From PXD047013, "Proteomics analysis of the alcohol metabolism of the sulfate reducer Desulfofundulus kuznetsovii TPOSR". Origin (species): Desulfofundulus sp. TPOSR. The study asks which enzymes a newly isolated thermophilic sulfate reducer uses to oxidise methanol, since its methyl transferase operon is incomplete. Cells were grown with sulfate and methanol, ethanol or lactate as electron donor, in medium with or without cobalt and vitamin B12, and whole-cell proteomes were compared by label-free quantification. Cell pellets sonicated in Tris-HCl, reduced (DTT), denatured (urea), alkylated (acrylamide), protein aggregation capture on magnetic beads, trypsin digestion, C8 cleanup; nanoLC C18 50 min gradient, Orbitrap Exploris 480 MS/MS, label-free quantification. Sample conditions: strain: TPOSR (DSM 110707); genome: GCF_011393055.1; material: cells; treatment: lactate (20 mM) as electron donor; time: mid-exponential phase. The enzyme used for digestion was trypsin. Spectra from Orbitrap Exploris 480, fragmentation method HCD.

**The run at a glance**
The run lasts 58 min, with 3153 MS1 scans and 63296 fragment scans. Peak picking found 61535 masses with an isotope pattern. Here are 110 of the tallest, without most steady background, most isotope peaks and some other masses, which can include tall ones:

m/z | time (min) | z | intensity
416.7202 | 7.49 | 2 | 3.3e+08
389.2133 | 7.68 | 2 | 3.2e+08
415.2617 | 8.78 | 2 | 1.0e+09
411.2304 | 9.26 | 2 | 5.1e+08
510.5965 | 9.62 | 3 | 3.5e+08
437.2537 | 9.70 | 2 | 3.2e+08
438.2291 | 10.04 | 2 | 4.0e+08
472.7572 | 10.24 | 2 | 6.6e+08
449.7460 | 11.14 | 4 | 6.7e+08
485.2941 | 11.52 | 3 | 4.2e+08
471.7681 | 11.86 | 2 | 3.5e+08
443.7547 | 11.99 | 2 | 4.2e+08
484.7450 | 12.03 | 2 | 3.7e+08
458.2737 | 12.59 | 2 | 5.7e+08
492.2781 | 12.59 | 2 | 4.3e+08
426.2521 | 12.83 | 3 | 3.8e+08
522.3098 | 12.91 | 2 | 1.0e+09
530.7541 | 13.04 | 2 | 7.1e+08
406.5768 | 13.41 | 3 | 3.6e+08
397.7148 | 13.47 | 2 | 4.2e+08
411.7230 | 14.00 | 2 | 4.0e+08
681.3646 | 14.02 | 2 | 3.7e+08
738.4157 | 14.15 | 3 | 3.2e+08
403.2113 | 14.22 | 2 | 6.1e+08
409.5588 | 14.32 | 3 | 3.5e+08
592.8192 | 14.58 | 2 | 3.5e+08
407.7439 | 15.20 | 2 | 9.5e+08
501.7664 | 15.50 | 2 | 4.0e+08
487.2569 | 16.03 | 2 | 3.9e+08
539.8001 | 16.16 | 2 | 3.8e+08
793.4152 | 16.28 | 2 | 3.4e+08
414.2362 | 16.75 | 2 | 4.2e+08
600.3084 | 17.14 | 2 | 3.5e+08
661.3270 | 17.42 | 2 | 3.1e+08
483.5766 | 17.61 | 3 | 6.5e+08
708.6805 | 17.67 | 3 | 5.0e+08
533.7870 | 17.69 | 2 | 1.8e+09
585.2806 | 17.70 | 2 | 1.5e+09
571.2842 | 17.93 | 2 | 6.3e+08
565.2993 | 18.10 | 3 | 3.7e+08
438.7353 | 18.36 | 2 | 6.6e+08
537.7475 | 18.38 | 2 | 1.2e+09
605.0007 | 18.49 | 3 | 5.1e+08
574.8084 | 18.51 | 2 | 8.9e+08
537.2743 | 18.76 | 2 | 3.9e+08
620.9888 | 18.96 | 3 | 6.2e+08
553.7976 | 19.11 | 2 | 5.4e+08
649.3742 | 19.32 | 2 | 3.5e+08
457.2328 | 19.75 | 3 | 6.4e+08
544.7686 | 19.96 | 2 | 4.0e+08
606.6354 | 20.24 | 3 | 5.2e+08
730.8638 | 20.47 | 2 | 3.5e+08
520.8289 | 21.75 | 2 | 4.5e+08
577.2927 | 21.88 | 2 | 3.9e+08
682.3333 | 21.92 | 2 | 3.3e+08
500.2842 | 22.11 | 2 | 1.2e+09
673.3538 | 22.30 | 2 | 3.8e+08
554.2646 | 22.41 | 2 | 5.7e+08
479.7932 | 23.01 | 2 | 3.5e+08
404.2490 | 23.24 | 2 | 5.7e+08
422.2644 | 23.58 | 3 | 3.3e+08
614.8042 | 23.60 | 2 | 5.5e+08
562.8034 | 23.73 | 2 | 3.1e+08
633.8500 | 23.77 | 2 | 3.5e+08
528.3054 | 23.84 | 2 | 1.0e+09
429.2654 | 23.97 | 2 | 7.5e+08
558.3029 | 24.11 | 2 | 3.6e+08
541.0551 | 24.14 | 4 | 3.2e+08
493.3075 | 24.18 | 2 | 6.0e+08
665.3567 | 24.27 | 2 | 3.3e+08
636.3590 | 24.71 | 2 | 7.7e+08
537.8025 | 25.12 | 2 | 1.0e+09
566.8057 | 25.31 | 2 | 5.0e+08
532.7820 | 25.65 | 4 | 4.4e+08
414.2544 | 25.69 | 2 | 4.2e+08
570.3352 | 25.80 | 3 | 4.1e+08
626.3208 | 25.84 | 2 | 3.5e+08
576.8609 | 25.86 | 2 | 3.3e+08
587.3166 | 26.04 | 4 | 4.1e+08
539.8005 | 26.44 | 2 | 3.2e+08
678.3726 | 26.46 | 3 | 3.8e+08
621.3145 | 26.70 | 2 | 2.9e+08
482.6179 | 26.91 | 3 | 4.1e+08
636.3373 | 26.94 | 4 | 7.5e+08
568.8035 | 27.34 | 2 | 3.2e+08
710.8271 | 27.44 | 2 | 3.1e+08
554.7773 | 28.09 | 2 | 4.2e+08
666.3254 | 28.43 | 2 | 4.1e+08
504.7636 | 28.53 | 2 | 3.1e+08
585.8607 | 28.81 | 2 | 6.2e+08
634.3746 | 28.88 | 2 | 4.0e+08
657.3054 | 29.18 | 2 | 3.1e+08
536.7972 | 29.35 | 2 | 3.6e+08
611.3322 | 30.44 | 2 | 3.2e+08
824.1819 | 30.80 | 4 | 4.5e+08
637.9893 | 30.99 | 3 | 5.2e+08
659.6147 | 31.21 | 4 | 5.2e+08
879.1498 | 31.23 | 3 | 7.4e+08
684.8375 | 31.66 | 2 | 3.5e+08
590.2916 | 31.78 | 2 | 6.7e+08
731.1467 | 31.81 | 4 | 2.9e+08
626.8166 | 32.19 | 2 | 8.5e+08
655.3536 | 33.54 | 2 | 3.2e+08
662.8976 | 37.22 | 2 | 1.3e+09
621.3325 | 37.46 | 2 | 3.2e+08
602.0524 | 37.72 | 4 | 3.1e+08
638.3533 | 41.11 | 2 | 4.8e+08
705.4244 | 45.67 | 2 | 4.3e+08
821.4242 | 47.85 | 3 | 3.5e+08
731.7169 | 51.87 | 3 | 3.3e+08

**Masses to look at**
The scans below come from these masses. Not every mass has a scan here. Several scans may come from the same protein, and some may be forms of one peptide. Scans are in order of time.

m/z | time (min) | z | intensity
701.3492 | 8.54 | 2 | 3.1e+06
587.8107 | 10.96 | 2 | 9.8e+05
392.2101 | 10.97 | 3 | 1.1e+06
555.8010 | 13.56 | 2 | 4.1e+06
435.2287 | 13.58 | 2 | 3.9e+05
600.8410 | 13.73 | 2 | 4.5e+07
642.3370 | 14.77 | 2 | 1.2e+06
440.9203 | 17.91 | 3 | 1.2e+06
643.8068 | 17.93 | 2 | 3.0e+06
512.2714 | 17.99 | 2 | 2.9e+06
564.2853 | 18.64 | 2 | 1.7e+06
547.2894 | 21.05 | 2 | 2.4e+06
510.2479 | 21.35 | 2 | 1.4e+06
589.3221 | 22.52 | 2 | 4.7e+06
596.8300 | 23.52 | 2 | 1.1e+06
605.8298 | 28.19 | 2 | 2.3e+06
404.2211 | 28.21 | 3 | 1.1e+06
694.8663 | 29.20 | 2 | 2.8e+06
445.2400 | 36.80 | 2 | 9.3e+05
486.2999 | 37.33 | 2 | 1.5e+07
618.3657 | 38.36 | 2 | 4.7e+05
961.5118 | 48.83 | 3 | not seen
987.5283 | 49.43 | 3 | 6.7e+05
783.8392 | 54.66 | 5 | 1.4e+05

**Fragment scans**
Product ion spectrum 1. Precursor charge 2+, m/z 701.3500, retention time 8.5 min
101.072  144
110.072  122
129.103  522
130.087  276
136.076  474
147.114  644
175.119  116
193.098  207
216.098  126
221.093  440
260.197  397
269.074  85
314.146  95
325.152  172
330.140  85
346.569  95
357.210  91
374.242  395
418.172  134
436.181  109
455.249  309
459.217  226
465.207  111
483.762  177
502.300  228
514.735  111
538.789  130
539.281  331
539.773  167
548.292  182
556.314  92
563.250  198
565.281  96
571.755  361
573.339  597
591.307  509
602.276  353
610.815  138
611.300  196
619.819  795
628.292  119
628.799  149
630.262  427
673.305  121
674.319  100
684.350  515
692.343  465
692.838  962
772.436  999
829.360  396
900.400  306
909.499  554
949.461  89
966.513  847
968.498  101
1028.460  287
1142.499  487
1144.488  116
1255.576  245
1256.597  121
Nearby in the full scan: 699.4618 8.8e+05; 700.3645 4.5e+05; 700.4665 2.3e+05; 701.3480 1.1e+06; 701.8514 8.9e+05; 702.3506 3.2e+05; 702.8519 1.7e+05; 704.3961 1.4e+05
Leading candidate: unknown

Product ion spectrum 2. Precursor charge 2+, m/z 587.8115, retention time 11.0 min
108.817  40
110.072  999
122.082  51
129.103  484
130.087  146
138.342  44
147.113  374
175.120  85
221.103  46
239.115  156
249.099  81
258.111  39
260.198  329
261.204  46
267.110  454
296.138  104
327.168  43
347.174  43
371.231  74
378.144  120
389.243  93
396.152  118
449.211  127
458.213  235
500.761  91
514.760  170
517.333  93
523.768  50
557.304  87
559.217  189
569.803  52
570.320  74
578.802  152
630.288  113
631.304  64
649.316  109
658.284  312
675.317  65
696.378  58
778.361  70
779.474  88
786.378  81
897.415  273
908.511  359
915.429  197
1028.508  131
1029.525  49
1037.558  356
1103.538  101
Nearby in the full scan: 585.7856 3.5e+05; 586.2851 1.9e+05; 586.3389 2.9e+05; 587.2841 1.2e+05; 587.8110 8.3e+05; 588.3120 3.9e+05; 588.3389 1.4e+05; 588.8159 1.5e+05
Leading candidate: HEEYVKEIK
Confidence: 99%
Protein: endopeptidase La (SAMN02745219_00817, A0A1M6D3Z8, Desulfofundulus thermosubterraneus)
Assigned peaks:
110.072 imm. H
129.103 y1-H2O
267.110 b2
147.113 y1
908.511 y7
1037.558 y8
260.198 y2
658.284 b5
897.415 b7-H2O
458.213 b7 2+
915.429 b7
559.217 b4
514.760 b8 2+
239.115 a2
578.802 precursor-H2O 2+
130.087 y1-NH3
1028.508 b8
449.211 b7-H2O 2+
378.144 b3-H2O
396.152 b3
630.288 a5
389.243 y3
517.333 y4
779.474 y6
249.099 b2-H2O
786.378 b6
371.231 y3-H2O

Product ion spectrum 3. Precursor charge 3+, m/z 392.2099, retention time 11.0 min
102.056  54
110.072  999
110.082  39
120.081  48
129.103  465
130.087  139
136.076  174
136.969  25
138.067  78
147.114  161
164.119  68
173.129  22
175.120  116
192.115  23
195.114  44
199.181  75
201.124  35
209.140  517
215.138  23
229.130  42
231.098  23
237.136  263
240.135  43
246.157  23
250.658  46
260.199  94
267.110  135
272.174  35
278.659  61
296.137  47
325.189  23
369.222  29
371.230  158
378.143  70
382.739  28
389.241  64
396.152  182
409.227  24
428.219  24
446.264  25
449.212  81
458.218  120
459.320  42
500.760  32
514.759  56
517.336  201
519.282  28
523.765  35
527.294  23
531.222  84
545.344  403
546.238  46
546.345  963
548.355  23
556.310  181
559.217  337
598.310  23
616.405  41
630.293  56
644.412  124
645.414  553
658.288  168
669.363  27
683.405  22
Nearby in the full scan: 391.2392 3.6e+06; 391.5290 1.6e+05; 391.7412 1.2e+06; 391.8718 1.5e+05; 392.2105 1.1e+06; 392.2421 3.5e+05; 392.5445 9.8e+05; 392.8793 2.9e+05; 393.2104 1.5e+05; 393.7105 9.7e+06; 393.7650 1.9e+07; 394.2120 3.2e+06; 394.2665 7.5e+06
Same neutral mass as scan 2, at another charge and at about the same time. The peaks in common include scan 2's b4, b5, b7 2+, b8 2+, y1, y2, y3 and y4.
Leading candidate: HEEYVKEIK
Confidence: 99%
Protein: endopeptidase La (SAMN02745219_00817, A0A1M6D3Z8, Desulfofundulus thermosubterraneus)
Assigned peaks:
110.072 imm. H
129.103 y1-H2O
559.217 b4
517.336 y4
396.152 b3
136.076 imm. Y
658.288 b5
147.114 y1
371.230 y3-H2O
130.087 y1-NH3
267.110 b2
458.218 b7 2+
260.199 y2
531.222 a4
449.212 b7-H2O 2+
378.143 b3-H2O
389.241 y3
514.759 b8 2+
630.293 a5
102.056 imm. E
250.658 y4-NH3 2+
616.405 y5
519.282 y8 2+

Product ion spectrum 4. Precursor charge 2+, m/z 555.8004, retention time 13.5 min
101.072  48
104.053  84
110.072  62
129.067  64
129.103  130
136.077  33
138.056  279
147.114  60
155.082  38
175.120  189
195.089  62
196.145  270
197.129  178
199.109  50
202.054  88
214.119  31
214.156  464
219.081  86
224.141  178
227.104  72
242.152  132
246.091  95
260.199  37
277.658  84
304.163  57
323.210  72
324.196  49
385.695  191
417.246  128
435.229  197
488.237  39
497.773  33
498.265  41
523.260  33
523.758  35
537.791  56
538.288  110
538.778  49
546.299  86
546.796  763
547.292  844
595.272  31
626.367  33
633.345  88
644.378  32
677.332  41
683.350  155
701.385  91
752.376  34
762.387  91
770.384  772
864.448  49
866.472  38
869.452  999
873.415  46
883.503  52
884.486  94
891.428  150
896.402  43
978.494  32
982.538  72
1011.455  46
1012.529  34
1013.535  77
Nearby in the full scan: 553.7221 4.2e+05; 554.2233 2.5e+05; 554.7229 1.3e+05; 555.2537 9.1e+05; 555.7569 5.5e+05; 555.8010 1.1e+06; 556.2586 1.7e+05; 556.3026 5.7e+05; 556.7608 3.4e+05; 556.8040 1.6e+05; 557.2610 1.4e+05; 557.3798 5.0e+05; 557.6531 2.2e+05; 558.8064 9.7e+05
Leading candidate: QIVSEHLER
Confidence: 99%
Protein: Ribbon-helix-helix protein, copG family (SAMN02745219_02162, A0A1M6I021, Desulfofundulus thermosubterraneus)
Assigned peaks:
869.452 y7
547.292 precursor-NH3 2+
770.384 y6
546.796 precursor-H2O 2+
214.156 a2
435.229 y7 2+
385.695 y6 2+
175.120 y1
224.141 b2-H2O
683.350 y5
242.152 b2
417.246 y3
277.658 y4 2+
982.538 y8
323.210 b3-H2O
110.072 imm. H
304.163 y2
324.196 b3-NH3
101.072 a1
677.332 b6-NH3
752.376 y6-H2O

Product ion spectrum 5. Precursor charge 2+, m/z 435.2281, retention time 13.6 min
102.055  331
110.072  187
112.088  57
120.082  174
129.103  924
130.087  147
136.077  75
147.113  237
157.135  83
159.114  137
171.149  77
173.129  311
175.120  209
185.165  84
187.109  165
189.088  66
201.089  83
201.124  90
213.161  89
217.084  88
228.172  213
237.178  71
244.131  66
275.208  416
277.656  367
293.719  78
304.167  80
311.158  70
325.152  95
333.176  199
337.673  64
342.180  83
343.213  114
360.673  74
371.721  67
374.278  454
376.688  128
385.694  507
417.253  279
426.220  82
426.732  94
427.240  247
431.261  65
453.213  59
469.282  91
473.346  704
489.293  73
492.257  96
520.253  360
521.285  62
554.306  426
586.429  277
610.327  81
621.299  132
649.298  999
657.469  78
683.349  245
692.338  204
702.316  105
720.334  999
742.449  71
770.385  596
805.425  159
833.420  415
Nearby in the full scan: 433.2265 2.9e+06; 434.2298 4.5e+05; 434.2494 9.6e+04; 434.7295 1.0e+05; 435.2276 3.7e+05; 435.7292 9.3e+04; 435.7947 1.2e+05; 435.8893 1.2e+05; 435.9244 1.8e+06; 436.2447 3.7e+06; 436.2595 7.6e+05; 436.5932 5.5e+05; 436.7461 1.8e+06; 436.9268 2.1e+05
Compared with scan 4, the neutral mass is about 241.14 Da lighter. The two peak together, so the shorter may have broken off the longer in the ion source. Recurring here: that scan's y1, y2, y3, y4 2+, y5, y6 and y6 2+.
Leading candidate: VSEHLER
Confidence: 99%
Protein: Ribbon-helix-helix protein, copG family (SAMN02745219_02162, A0A1M6I021, Desulfofundulus thermosubterraneus)
Assigned peaks:
770.385 y6
385.694 y6 2+
554.306 y4
277.656 y4 2+
102.055 imm. E
417.253 y3
683.349 y5
175.120 y1
333.176 y5-H2O 2+
110.072 imm. H
187.109 b2
159.114 a2
376.688 y6-H2O 2+
342.180 y5 2+
426.220 precursor-H2O 2+
304.167 y2
453.213 b4
112.088 imm. R-NH3

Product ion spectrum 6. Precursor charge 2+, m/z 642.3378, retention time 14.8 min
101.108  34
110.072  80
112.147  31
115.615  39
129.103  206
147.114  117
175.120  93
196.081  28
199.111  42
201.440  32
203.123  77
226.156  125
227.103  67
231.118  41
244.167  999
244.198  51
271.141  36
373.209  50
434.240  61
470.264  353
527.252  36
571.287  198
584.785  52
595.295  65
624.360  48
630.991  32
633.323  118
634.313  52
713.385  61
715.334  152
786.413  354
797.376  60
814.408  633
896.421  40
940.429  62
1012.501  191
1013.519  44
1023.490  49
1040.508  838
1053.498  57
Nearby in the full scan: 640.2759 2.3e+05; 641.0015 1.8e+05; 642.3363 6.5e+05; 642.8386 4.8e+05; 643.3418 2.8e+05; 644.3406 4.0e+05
Leading candidate: RDLADSGVPEPK
Confidence: 99%
Protein: endopeptidase La (SAMN02745219_00817, A0A1M6D3Z8, Desulfofundulus thermosubterraneus)
Assigned peaks:
244.167 y2
1040.508 b10
814.408 b8
786.413 a8
470.264 y4
129.103 y1-H2O
571.287 b5
715.334 b7
226.156 y2-H2O
633.323 precursor-H2O 2+
147.114 y1
227.103 internal-PE
713.385 y7
797.376 b8-NH3
373.209 y3
1023.490 b10-NH3
101.108 imm. K

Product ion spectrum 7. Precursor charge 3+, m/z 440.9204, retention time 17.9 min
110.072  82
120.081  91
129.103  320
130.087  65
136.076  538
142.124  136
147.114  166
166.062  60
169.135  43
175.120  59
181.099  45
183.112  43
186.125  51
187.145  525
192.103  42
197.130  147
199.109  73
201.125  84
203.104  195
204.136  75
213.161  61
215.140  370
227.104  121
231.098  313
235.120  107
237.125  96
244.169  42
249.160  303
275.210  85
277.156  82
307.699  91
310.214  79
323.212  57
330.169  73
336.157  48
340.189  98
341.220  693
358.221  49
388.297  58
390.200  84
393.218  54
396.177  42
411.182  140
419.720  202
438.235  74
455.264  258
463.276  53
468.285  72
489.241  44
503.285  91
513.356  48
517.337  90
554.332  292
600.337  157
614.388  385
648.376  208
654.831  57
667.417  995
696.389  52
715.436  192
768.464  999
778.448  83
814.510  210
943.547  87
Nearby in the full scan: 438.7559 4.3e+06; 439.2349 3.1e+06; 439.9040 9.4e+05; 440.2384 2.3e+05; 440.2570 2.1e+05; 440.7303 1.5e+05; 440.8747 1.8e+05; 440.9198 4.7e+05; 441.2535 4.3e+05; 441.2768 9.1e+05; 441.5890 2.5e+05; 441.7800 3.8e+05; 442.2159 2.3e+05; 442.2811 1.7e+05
Leading candidate: LYTEVTPEIKK
Confidence: 99%
Protein: Methyltransferase, FkbM family (SAMN02745219_02703, A0A1M6JTN9, Desulfofundulus thermosubterraneus)
Assigned peaks:
136.076 imm. Y
614.388 y5
129.103 y1-H2O
249.160 a2
814.510 y7
715.436 y6
147.114 y1
340.189 internal-PEI
307.699 y5 2+
517.337 y4
943.547 y8
275.210 y2
277.156 b2
330.169 internal-TEV
468.285 internal-PEIK
130.087 y1-NH3
388.297 y3
463.276 y8-H2O 2+
358.221 y6 2+
489.241 b4-H2O
Probable second peptide in the scan: ITLVNPPK (2+), giving b2 215.140, y2 244.169, y3 341.220, y4 455.264, y5 554.332, y6 667.417, y7 768.464

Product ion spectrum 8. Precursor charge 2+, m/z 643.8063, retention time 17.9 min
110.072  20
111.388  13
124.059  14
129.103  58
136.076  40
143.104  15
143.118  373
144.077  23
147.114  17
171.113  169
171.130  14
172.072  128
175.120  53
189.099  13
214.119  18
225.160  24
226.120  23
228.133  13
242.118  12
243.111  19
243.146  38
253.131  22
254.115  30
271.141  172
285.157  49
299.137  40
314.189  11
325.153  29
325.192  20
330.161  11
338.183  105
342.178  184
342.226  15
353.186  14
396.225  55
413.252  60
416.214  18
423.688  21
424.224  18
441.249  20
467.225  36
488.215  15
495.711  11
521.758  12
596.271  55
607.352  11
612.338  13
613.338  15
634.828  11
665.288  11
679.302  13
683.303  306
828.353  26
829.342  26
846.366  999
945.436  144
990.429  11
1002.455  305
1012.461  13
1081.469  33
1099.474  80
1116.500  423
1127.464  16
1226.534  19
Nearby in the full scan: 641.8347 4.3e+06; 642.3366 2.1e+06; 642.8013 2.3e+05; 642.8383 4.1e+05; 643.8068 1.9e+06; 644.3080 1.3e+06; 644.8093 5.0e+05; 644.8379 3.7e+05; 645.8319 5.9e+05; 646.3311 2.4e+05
Leading candidate: AVNGVYSEEYR
Confidence: 99%
Protein: Methyltransferase, FkbM family (SAMN02745219_02703, A0A1M6JTN9, Desulfofundulus thermosubterraneus)
Assigned peaks:
846.366 y6
1116.500 y9
143.118 a2
683.303 y5
1002.455 y8
342.178 b4
271.141 internal-VNG
171.113 b2
945.436 y7
172.072 internal-NG
338.183 y2
1099.474 y9-NH3
413.252 a5
596.271 y4
175.120 y1
285.157 b3
136.076 imm. Y
467.225 y3
325.153 b4-NH3
828.353 y6-H2O
829.342 y6-NH3
144.077 internal-NG-CO
423.688 y6 2+
441.249 b5
214.119 internal-VN
424.224 b5-NH3
665.288 y5-H2O

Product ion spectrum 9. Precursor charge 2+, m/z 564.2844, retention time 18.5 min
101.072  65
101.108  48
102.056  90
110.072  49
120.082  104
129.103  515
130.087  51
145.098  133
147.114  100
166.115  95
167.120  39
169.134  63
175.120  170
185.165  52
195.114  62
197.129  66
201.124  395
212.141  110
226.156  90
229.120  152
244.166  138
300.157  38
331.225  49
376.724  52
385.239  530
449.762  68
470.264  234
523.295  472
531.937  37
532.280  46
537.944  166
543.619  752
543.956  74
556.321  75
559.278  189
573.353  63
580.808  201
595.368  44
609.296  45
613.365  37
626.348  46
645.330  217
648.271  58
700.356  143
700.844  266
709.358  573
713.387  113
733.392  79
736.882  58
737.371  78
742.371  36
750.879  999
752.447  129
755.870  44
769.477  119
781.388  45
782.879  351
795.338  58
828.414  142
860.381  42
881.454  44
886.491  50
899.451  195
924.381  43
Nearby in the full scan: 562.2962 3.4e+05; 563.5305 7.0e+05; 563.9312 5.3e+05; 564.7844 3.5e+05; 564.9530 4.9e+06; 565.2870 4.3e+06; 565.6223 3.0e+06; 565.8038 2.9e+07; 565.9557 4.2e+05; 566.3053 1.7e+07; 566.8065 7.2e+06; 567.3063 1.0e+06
Compared with scan 6, this peptide measures about 156.11 Da lighter. Shared peaks include scan 6's y1, y2, y4 and y7.
Leading candidate: DLADSGVPEPK
Confidence: 99%
Protein: endopeptidase La (SAMN02745219_00817, A0A1M6D3Z8, Desulfofundulus thermosubterraneus)
Assigned peaks:
129.103 y1-H2O
201.124 a2
470.264 y4
899.451 y9
229.120 b2
828.414 y8
244.166 y2
713.387 y7
147.114 y1
102.056 imm. E
226.156 y2-H2O
130.087 y1-NH3
101.108 imm. K
626.348 y6
300.157 b3

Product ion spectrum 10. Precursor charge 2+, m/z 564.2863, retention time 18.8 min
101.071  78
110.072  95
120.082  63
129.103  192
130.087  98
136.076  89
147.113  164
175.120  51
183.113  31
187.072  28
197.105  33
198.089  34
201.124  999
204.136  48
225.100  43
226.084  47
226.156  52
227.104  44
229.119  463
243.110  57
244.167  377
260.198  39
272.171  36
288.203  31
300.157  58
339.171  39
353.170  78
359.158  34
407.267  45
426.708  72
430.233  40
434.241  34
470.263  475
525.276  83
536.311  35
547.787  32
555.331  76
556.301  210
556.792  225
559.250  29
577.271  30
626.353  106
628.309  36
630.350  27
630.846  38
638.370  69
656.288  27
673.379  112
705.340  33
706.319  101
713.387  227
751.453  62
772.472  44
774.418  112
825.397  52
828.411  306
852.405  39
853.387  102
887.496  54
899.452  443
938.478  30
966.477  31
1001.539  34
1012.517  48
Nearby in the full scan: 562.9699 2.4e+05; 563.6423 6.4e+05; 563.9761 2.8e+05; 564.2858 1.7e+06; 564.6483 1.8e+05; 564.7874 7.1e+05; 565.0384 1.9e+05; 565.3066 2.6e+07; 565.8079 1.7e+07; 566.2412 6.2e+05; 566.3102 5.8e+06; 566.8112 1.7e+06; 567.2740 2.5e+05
The same precursor as scan 9 and at about the same time. Recurring here: that scan's b3, y1, y2, y4, y6, y7, y8 and y9.
Leading candidate: DLADSGVPEPK
Confidence: 99%
Protein: endopeptidase La (SAMN02745219_00817, A0A1M6D3Z8, Desulfofundulus thermosubterraneus)
Assigned peaks:
201.124 a2
470.263 y4
229.119 b2
899.452 y9
244.167 y2
828.411 y8
713.387 y7
129.103 y1-H2O
147.113 y1
626.353 y6
130.087 y1-NH3
300.157 b3
226.156 y2-H2O
227.104 internal-PE
359.158 internal-DSGV
187.072 internal-AD

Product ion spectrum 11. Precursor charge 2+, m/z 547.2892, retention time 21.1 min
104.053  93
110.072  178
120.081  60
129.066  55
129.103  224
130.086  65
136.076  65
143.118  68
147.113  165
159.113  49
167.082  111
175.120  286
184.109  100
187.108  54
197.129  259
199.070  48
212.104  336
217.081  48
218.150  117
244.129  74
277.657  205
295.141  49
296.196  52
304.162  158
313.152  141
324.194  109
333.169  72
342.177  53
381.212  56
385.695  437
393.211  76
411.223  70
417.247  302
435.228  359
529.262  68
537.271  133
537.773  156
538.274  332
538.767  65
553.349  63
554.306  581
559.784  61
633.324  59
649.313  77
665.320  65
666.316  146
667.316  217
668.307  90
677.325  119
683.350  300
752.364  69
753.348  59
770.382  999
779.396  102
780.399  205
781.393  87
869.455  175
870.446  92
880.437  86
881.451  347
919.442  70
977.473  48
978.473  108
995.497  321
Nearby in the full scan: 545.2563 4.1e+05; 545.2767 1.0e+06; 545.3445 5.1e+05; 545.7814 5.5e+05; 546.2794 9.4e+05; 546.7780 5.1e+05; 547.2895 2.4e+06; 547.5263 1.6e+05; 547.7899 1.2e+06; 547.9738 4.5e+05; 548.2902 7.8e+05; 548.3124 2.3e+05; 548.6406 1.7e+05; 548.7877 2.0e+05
Compared with scan 4, the neutral mass is about 17.02 Da lighter. The peaks in common include scan 4's y2, y3, y4 2+, y5, y6, y6 2+, y7 and y7 2+.
Leading candidate: [Gln->pyro-Glu]-QIVSEHLER
Confidence: 99%
Protein: Ribbon-helix-helix protein, copG family (SAMN02745219_02162, A0A1M6I021, Desulfofundulus thermosubterraneus)
Assigned peaks:
770.382 y6
554.306 y4
385.695 y6 2+
435.228 y7 2+
417.247 y3
683.350 y5
175.120 y1
197.129 a2
277.657 y4 2+
110.072 imm. H
869.455 y7
304.162 y2
677.325 b6
324.194 b3
393.211 b4-H2O
411.223 b4
752.364 y6-H2O
753.348 y6-NH3
187.108 internal-VS
342.177 y5 2+
296.196 a3
159.113 internal-VS-CO
199.070 internal-SE-H2O
217.081 internal-SE

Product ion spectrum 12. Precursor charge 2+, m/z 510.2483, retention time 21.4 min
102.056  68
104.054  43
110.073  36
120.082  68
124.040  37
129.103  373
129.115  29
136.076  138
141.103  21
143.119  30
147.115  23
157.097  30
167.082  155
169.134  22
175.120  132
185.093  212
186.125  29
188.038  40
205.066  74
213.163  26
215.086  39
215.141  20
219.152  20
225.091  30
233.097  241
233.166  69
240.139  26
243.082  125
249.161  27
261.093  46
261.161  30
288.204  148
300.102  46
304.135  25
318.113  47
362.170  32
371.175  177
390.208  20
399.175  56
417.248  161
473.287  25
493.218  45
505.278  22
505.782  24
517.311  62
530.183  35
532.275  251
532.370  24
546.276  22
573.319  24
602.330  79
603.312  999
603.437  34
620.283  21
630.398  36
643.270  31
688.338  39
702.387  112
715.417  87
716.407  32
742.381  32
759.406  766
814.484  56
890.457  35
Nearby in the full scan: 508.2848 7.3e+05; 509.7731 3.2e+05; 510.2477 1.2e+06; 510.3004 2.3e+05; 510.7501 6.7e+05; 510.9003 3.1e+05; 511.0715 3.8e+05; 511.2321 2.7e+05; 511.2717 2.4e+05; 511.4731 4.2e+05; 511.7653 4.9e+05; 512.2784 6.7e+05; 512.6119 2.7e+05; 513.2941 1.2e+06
Leading candidate: EMGVADELR
Confidence: 99%
Protein: Type I-A CRISPR-associated protein Cas4/Csa1 (cas4a, A0A6N7IM04, Desulfofundulus thermobenzoicus)
Assigned peaks:
603.312 y5
759.406 y7
129.103 internal-GV-CO
532.275 y4
233.097 a2
417.248 y3
288.204 y2
175.120 y1
243.082 b2-H2O
702.387 y6
102.056 a1
399.175 b4-H2O
318.113 b3
300.102 b3-H2O
261.093 b2
104.054 imm. M
890.457 y8
742.381 y7-NH3
157.097 internal-GV
129.115 imm. R

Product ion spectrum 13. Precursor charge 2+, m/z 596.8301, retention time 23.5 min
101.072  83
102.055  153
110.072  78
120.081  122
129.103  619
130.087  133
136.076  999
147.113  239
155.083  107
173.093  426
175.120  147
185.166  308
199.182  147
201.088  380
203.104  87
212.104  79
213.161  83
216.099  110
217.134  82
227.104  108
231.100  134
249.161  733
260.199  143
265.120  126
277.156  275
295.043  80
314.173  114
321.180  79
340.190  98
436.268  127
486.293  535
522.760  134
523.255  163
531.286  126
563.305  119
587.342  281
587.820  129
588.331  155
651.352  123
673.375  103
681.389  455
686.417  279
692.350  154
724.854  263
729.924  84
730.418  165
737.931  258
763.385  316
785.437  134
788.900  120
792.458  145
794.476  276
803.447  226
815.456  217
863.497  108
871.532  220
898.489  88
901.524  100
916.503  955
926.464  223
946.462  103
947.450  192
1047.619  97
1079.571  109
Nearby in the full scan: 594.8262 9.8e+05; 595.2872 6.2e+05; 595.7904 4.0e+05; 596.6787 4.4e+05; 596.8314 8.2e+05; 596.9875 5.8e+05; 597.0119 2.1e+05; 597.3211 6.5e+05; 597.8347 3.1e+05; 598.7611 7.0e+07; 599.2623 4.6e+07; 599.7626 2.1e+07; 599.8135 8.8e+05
Against scan 7, this peptide measures about 128.09 Da lighter. Shared peaks include that scan's b2 and y1. Shifted by that mass: scan 7's y3 to 260.199 (y2 here), y5 to 486.293 (y4 here), y6 to 587.342 (y5 here), y7 to 686.417 (y6 here), y8 to 815.456 (y7 here).
Leading candidate: LYTEVTPEIK
Confidence: 99%
Protein: Methyltransferase, FkbM family (SAMN02745219_02703, A0A1M6JTN9, Desulfofundulus thermosubterraneus)
Assigned peaks:
136.076 imm. Y
916.503 y8
249.161 a2
129.103 y1-H2O
486.293 y4
587.342 y5
686.417 y6
277.156 b2
147.113 y1
815.456 y7
102.055 imm. E
260.199 y2
130.087 y1-NH3
587.820 precursor-H2O 2+
531.286 y9-H2O 2+
1079.571 y9
340.190 internal-PEI
898.489 y8-H2O

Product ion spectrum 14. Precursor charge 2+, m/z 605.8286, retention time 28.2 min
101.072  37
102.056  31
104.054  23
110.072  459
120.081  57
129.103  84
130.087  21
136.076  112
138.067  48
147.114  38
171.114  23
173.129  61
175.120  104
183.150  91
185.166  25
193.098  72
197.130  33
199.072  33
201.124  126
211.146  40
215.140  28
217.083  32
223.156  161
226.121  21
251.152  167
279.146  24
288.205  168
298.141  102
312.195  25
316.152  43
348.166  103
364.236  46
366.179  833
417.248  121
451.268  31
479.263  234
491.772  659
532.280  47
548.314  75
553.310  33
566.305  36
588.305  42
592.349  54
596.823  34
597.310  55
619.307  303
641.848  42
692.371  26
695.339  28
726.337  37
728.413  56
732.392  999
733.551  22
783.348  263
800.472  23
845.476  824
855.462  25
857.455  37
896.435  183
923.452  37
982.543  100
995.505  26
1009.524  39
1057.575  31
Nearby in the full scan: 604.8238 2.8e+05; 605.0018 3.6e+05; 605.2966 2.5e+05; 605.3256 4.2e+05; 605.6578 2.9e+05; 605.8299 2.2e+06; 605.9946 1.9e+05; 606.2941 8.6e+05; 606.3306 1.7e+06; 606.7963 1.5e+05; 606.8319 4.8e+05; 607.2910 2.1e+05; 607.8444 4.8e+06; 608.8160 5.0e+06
Leading candidate: DLHIISDELR
Confidence: 99%
Protein: Type I-A CRISPR-associated protein Cas4/Csa1 (cas4a, A0A6N7IM04, Desulfofundulus thermobenzoicus)
Assigned peaks:
732.392 y6
366.179 b3
845.476 y7
491.772 y8 2+
110.072 imm. H
619.307 y5
479.263 b4
288.205 y2
251.152 internal-LH
223.156 internal-LH-CO
201.124 a2
417.248 y3
175.120 y1
348.166 b3-H2O
982.543 y8
548.314 y9 2+
597.310 precursor-NH3 2+
592.349 b5
532.280 y4
364.236 internal-LHI
923.452 b8
596.823 precursor-H2O 2+
451.268 a4
102.056 imm. E
Probable second peptide in the scan: DTVLGEMYQR (2+), giving b2 217.083, b3 316.152, y6 783.348, y7 896.435, y8 995.505

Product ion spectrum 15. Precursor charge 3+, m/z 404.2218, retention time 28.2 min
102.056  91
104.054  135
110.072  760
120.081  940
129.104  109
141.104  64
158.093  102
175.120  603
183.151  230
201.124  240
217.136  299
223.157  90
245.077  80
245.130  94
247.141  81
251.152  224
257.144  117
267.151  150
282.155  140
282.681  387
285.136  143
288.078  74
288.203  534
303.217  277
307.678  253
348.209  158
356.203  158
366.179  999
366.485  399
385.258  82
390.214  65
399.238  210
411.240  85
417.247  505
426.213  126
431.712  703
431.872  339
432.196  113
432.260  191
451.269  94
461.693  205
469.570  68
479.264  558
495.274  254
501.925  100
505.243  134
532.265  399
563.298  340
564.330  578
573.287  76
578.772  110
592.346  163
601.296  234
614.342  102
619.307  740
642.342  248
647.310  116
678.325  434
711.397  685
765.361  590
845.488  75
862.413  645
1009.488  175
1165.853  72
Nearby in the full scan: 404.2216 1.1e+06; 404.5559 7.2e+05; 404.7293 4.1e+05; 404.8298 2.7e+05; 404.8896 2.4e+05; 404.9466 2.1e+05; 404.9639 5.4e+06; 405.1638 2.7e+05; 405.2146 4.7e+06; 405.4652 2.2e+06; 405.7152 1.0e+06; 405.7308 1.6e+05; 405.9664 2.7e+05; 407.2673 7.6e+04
The same neutral mass as scan 14, in a different charge state and at about the same time. Recurring here: scan 14's b3, b4, b5, y1, y2, y3 and y5.
Leading candidate: DLHIISDELR
Confidence: 99%
Protein: Type I-A CRISPR-associated protein Cas4/Csa1 (cas4a, A0A6N7IM04, Desulfofundulus thermobenzoicus)
Assigned peaks:
366.179 b3
110.072 imm. H
619.307 y5
175.120 y1
479.264 b4
288.203 y2
417.247 y3
201.124 a2
601.296 y5-H2O
399.238 y3-H2O
592.346 b5
158.093 y1-NH3
451.269 a4
102.056 imm. E

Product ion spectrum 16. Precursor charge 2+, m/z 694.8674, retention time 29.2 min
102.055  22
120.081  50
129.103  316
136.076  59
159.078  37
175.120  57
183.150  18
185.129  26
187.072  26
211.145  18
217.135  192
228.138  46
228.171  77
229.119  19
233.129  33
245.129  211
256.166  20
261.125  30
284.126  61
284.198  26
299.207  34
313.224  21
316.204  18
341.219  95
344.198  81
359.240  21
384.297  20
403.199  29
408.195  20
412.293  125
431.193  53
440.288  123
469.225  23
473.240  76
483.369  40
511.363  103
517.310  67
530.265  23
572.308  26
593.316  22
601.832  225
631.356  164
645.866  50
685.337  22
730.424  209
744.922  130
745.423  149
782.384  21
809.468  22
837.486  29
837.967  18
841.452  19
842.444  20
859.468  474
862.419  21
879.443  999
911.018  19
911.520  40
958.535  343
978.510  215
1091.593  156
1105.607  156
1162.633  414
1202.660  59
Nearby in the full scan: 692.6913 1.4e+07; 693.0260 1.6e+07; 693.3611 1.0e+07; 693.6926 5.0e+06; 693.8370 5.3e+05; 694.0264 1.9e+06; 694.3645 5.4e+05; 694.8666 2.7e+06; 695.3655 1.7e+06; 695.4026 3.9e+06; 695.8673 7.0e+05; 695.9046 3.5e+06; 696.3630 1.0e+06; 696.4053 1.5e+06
Leading candidate: DAPFVEVNGTALR
Confidence: 99%
Protein: endopeptidase La (SAMN02745219_00817, A0A1M6D3Z8, Desulfofundulus thermosubterraneus)
Assigned peaks:
859.468 y8
958.535 y9
601.832 y11 2+
730.424 y7
631.356 y6
1105.607 y10
344.198 internal-PFV
473.240 internal-PFVE
517.310 y5
284.126 b3
1202.660 y11
175.120 y1
431.193 b4
120.081 imm. F
159.078 a2
403.199 a4
187.072 b2
572.308 internal-PFVEV
530.265 b5
102.055 imm. E
593.316 y11-NH3 2+
359.240 y3
842.444 y8-NH3
841.452 y8-H2O
Probable second peptide in the scan: VKALVPLAEMYR (2+), giving b2 228.171, b3 299.207, b4 412.293, y3 469.225, b5 511.363, y7 879.443, y8 978.510, y9 1091.593, y10 1162.633

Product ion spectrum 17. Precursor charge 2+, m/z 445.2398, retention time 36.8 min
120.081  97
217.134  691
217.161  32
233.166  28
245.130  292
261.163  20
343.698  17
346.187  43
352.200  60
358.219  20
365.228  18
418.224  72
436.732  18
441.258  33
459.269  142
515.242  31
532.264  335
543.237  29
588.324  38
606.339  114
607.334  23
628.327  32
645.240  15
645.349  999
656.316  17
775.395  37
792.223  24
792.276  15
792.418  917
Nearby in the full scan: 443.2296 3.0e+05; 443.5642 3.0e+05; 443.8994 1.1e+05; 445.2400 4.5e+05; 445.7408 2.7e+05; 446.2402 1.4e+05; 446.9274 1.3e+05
Leading candidate: not identified

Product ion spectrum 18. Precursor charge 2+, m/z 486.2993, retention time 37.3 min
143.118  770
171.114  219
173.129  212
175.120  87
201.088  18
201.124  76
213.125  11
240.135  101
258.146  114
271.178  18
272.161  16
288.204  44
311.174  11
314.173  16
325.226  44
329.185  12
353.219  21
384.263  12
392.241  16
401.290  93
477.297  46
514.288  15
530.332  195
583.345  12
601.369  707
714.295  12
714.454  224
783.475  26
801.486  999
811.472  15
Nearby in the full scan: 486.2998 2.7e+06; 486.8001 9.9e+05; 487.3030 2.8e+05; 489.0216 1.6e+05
Leading candidate: GISLAELIR
Confidence: 99%
Protein: Ribbon-helix-helix protein, copG family (SAMN02745219_02162, A0A1M6I021, Desulfofundulus thermosubterraneus)
Assigned peaks:
801.486 y7
143.118 a2
601.369 y5
714.454 y6
171.114 b2
173.129 internal-IS-CO
530.332 y4
258.146 b3
240.135 b3-H2O
401.290 y3
175.120 y1
201.124 internal-IS
477.297 precursor-H2O 2+
288.204 y2
783.475 y7-H2O
353.219 b4-H2O
201.088 internal-AE
271.178 y2-NH3
272.161 internal-SLA
314.173 internal-LAE
392.241 y7-H2O 2+
384.263 y3-NH3

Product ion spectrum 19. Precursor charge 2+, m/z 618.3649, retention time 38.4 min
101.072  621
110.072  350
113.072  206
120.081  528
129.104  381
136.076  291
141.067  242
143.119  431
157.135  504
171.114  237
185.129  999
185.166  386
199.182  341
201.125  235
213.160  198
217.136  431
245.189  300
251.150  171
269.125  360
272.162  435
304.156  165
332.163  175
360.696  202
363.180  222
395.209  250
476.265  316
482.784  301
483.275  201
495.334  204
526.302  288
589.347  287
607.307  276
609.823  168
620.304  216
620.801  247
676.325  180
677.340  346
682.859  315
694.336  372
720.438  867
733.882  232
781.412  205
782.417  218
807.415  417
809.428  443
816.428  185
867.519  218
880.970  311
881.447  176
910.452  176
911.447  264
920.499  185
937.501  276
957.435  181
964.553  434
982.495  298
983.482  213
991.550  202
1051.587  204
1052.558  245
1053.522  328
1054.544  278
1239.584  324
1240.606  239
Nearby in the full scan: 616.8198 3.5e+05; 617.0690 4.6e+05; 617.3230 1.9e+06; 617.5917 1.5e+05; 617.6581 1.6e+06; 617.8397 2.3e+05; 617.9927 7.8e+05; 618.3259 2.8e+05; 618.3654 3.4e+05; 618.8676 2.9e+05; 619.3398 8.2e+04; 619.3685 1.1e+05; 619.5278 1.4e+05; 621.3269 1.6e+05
Leading candidate: LASPFPQHIIL
Confidence: 95%
Runners-up: LASPFPQHILL, 5%
Leucine and isoleucine cannot be told apart here.
Protein: endopeptidase La (SAMN02745219_00817, A0A1M6D3Z8, Desulfofundulus thermosubterraneus)
Assigned peaks (top candidate):
185.129 b2
720.438 y6
101.072 imm. Q
120.081 imm. F
157.135 a2
272.162 b3
964.553 y8
110.072 imm. H
476.265 internal-PQHI
482.784 y8 2+
245.189 y2
526.302 y9 2+
589.347 internal-PQHII
607.307 internal-PFPQH
363.180 internal-PQH
867.519 y7
495.334 y4
1051.587 y9
991.550 b9
332.163 internal-SPF

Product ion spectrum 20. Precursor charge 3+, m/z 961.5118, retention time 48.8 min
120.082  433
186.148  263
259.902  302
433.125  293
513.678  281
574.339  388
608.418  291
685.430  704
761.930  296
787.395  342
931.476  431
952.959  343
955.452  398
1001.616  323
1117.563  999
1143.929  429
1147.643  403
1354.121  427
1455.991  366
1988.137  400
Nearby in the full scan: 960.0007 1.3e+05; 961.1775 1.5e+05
Leading candidate: LGLVTEAHGGVLFIDEIGEMDPVLQTK via the M+1 peak
Confidence: 60%
Runners-up: another sequence or form, 40%
Protein: endopeptidase La (SAMN02745219_00817, A0A1M6D3Z8, Desulfofundulus thermosubterraneus), if the peptide is right
Assigned peaks:
1117.563 y10
685.430 y6
120.082 imm. F
931.476 y8
1147.643 b12
574.339 b12 2+
761.930 b15 2+

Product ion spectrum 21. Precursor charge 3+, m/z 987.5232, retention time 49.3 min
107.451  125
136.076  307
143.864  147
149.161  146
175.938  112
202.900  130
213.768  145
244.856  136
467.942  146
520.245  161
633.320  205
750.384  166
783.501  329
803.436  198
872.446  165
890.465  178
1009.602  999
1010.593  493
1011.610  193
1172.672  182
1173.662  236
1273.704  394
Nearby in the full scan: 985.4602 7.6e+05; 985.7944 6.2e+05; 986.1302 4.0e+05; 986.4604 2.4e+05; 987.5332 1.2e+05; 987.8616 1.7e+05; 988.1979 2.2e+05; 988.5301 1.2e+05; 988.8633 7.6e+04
Leading candidate: LDGSFLGLSPNLSTDAVTYPEPVIVDLK
Confidence: 90%
Protein: Type I-A CRISPR-associated protein Cas4/Csa1 (cas4a, A0A6N7IM04, Desulfofundulus thermobenzoicus)
Assigned peaks:
1009.602 y9
1273.704 y11
783.501 y7
136.076 imm. Y
633.320 b6
803.436 b8
1172.672 y10
890.465 b9
872.446 b9-H2O
520.245 b5

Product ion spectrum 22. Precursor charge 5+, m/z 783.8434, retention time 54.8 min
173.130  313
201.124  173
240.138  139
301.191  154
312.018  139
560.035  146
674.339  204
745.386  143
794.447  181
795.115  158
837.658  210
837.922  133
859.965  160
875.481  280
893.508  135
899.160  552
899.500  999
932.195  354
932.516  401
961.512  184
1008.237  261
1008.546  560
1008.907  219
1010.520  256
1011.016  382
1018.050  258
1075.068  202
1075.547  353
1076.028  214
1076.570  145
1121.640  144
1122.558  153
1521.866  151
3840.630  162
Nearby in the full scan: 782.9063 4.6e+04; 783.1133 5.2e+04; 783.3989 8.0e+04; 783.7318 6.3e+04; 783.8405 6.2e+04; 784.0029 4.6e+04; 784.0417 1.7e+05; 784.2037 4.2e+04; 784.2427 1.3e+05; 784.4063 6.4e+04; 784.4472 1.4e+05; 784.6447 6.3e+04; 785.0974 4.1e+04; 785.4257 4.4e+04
Leading candidate: unassigned

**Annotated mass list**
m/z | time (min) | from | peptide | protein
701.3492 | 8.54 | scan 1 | unassigned | -
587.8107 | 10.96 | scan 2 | HEEYVKEIK | endopeptidase La (A0A1M6D3Z8)
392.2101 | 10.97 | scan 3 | HEEYVKEIK | endopeptidase La (A0A1M6D3Z8)
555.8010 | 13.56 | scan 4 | QIVSEHLER | Ribbon-helix-helix protein, copG family (A0A1M6I021)
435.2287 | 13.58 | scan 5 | VSEHLER | Ribbon-helix-helix protein, copG family (A0A1M6I021)
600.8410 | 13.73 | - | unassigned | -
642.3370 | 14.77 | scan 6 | RDLADSGVPEPK | endopeptidase La (A0A1M6D3Z8)
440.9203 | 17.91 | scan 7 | LYTEVTPEIKK | Methyltransferase, FkbM family (A0A1M6JTN9)
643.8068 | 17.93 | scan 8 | AVNGVYSEEYR | Methyltransferase, FkbM family (A0A1M6JTN9)
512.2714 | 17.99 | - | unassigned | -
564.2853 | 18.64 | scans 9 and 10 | DLADSGVPEPK | endopeptidase La (A0A1M6D3Z8)
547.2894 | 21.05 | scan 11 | [Gln->pyro-Glu]-QIVSEHLER | Ribbon-helix-helix protein, copG family (A0A1M6I021)
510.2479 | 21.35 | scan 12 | EMGVADELR | cas4a
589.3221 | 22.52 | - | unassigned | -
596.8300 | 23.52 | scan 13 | LYTEVTPEIK | Methyltransferase, FkbM family (A0A1M6JTN9)
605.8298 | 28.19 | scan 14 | DLHIISDELR | cas4a
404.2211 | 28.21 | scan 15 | DLHIISDELR | cas4a
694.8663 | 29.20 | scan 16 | DAPFVEVNGTALR | endopeptidase La (A0A1M6D3Z8)
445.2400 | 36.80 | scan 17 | unassigned | -
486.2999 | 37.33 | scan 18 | GISLAELIR | Ribbon-helix-helix protein, copG family (A0A1M6I021)
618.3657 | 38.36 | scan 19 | LASPFPQHIIL | endopeptidase La (A0A1M6D3Z8)
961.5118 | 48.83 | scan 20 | LGLVTEAHGGVLFIDEIGEMDPVLQTK via the M+1 peak (uncertain) | endopeptidase La (A0A1M6D3Z8), if the peptide is right
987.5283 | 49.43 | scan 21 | LDGSFLGLSPNLSTDAVTYPEPVIVDLK | cas4a
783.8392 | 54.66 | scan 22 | unassigned | -

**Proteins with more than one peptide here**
- Scans 2, 3, 6, 9, 10, 16 and 19: 5 peptides of endopeptidase La (SAMN02745219_00817, A0A1M6D3Z8, Desulfofundulus thermosubterraneus). These scans cover residues 125-133, 193-203, 233-245 and 269-280 of its 637 residues. Scan 20 may belong here too.
- Scans 4, 5, 11 and 18: 3 peptides of Ribbon-helix-helix protein, copG family (SAMN02745219_02162, A0A1M6I021, Desulfofundulus thermosubterraneus). These scans cover residues 24-41 of its 84 residues.
- Scans 7, 8 and 13: 3 peptides of Methyltransferase, FkbM family (SAMN02745219_02703, A0A1M6JTN9, Desulfofundulus thermosubterraneus). These scans cover residues 292-302 and 312-322 of its 343 residues.
- Scans 12, 14, 15 and 21: 3 peptides of Type I-A CRISPR-associated protein Cas4/Csa1 (cas4a, A0A6N7IM04, Desulfofundulus thermobenzoicus). These scans cover residues 22-30, 189-216 and 263-272 of its 309 residues.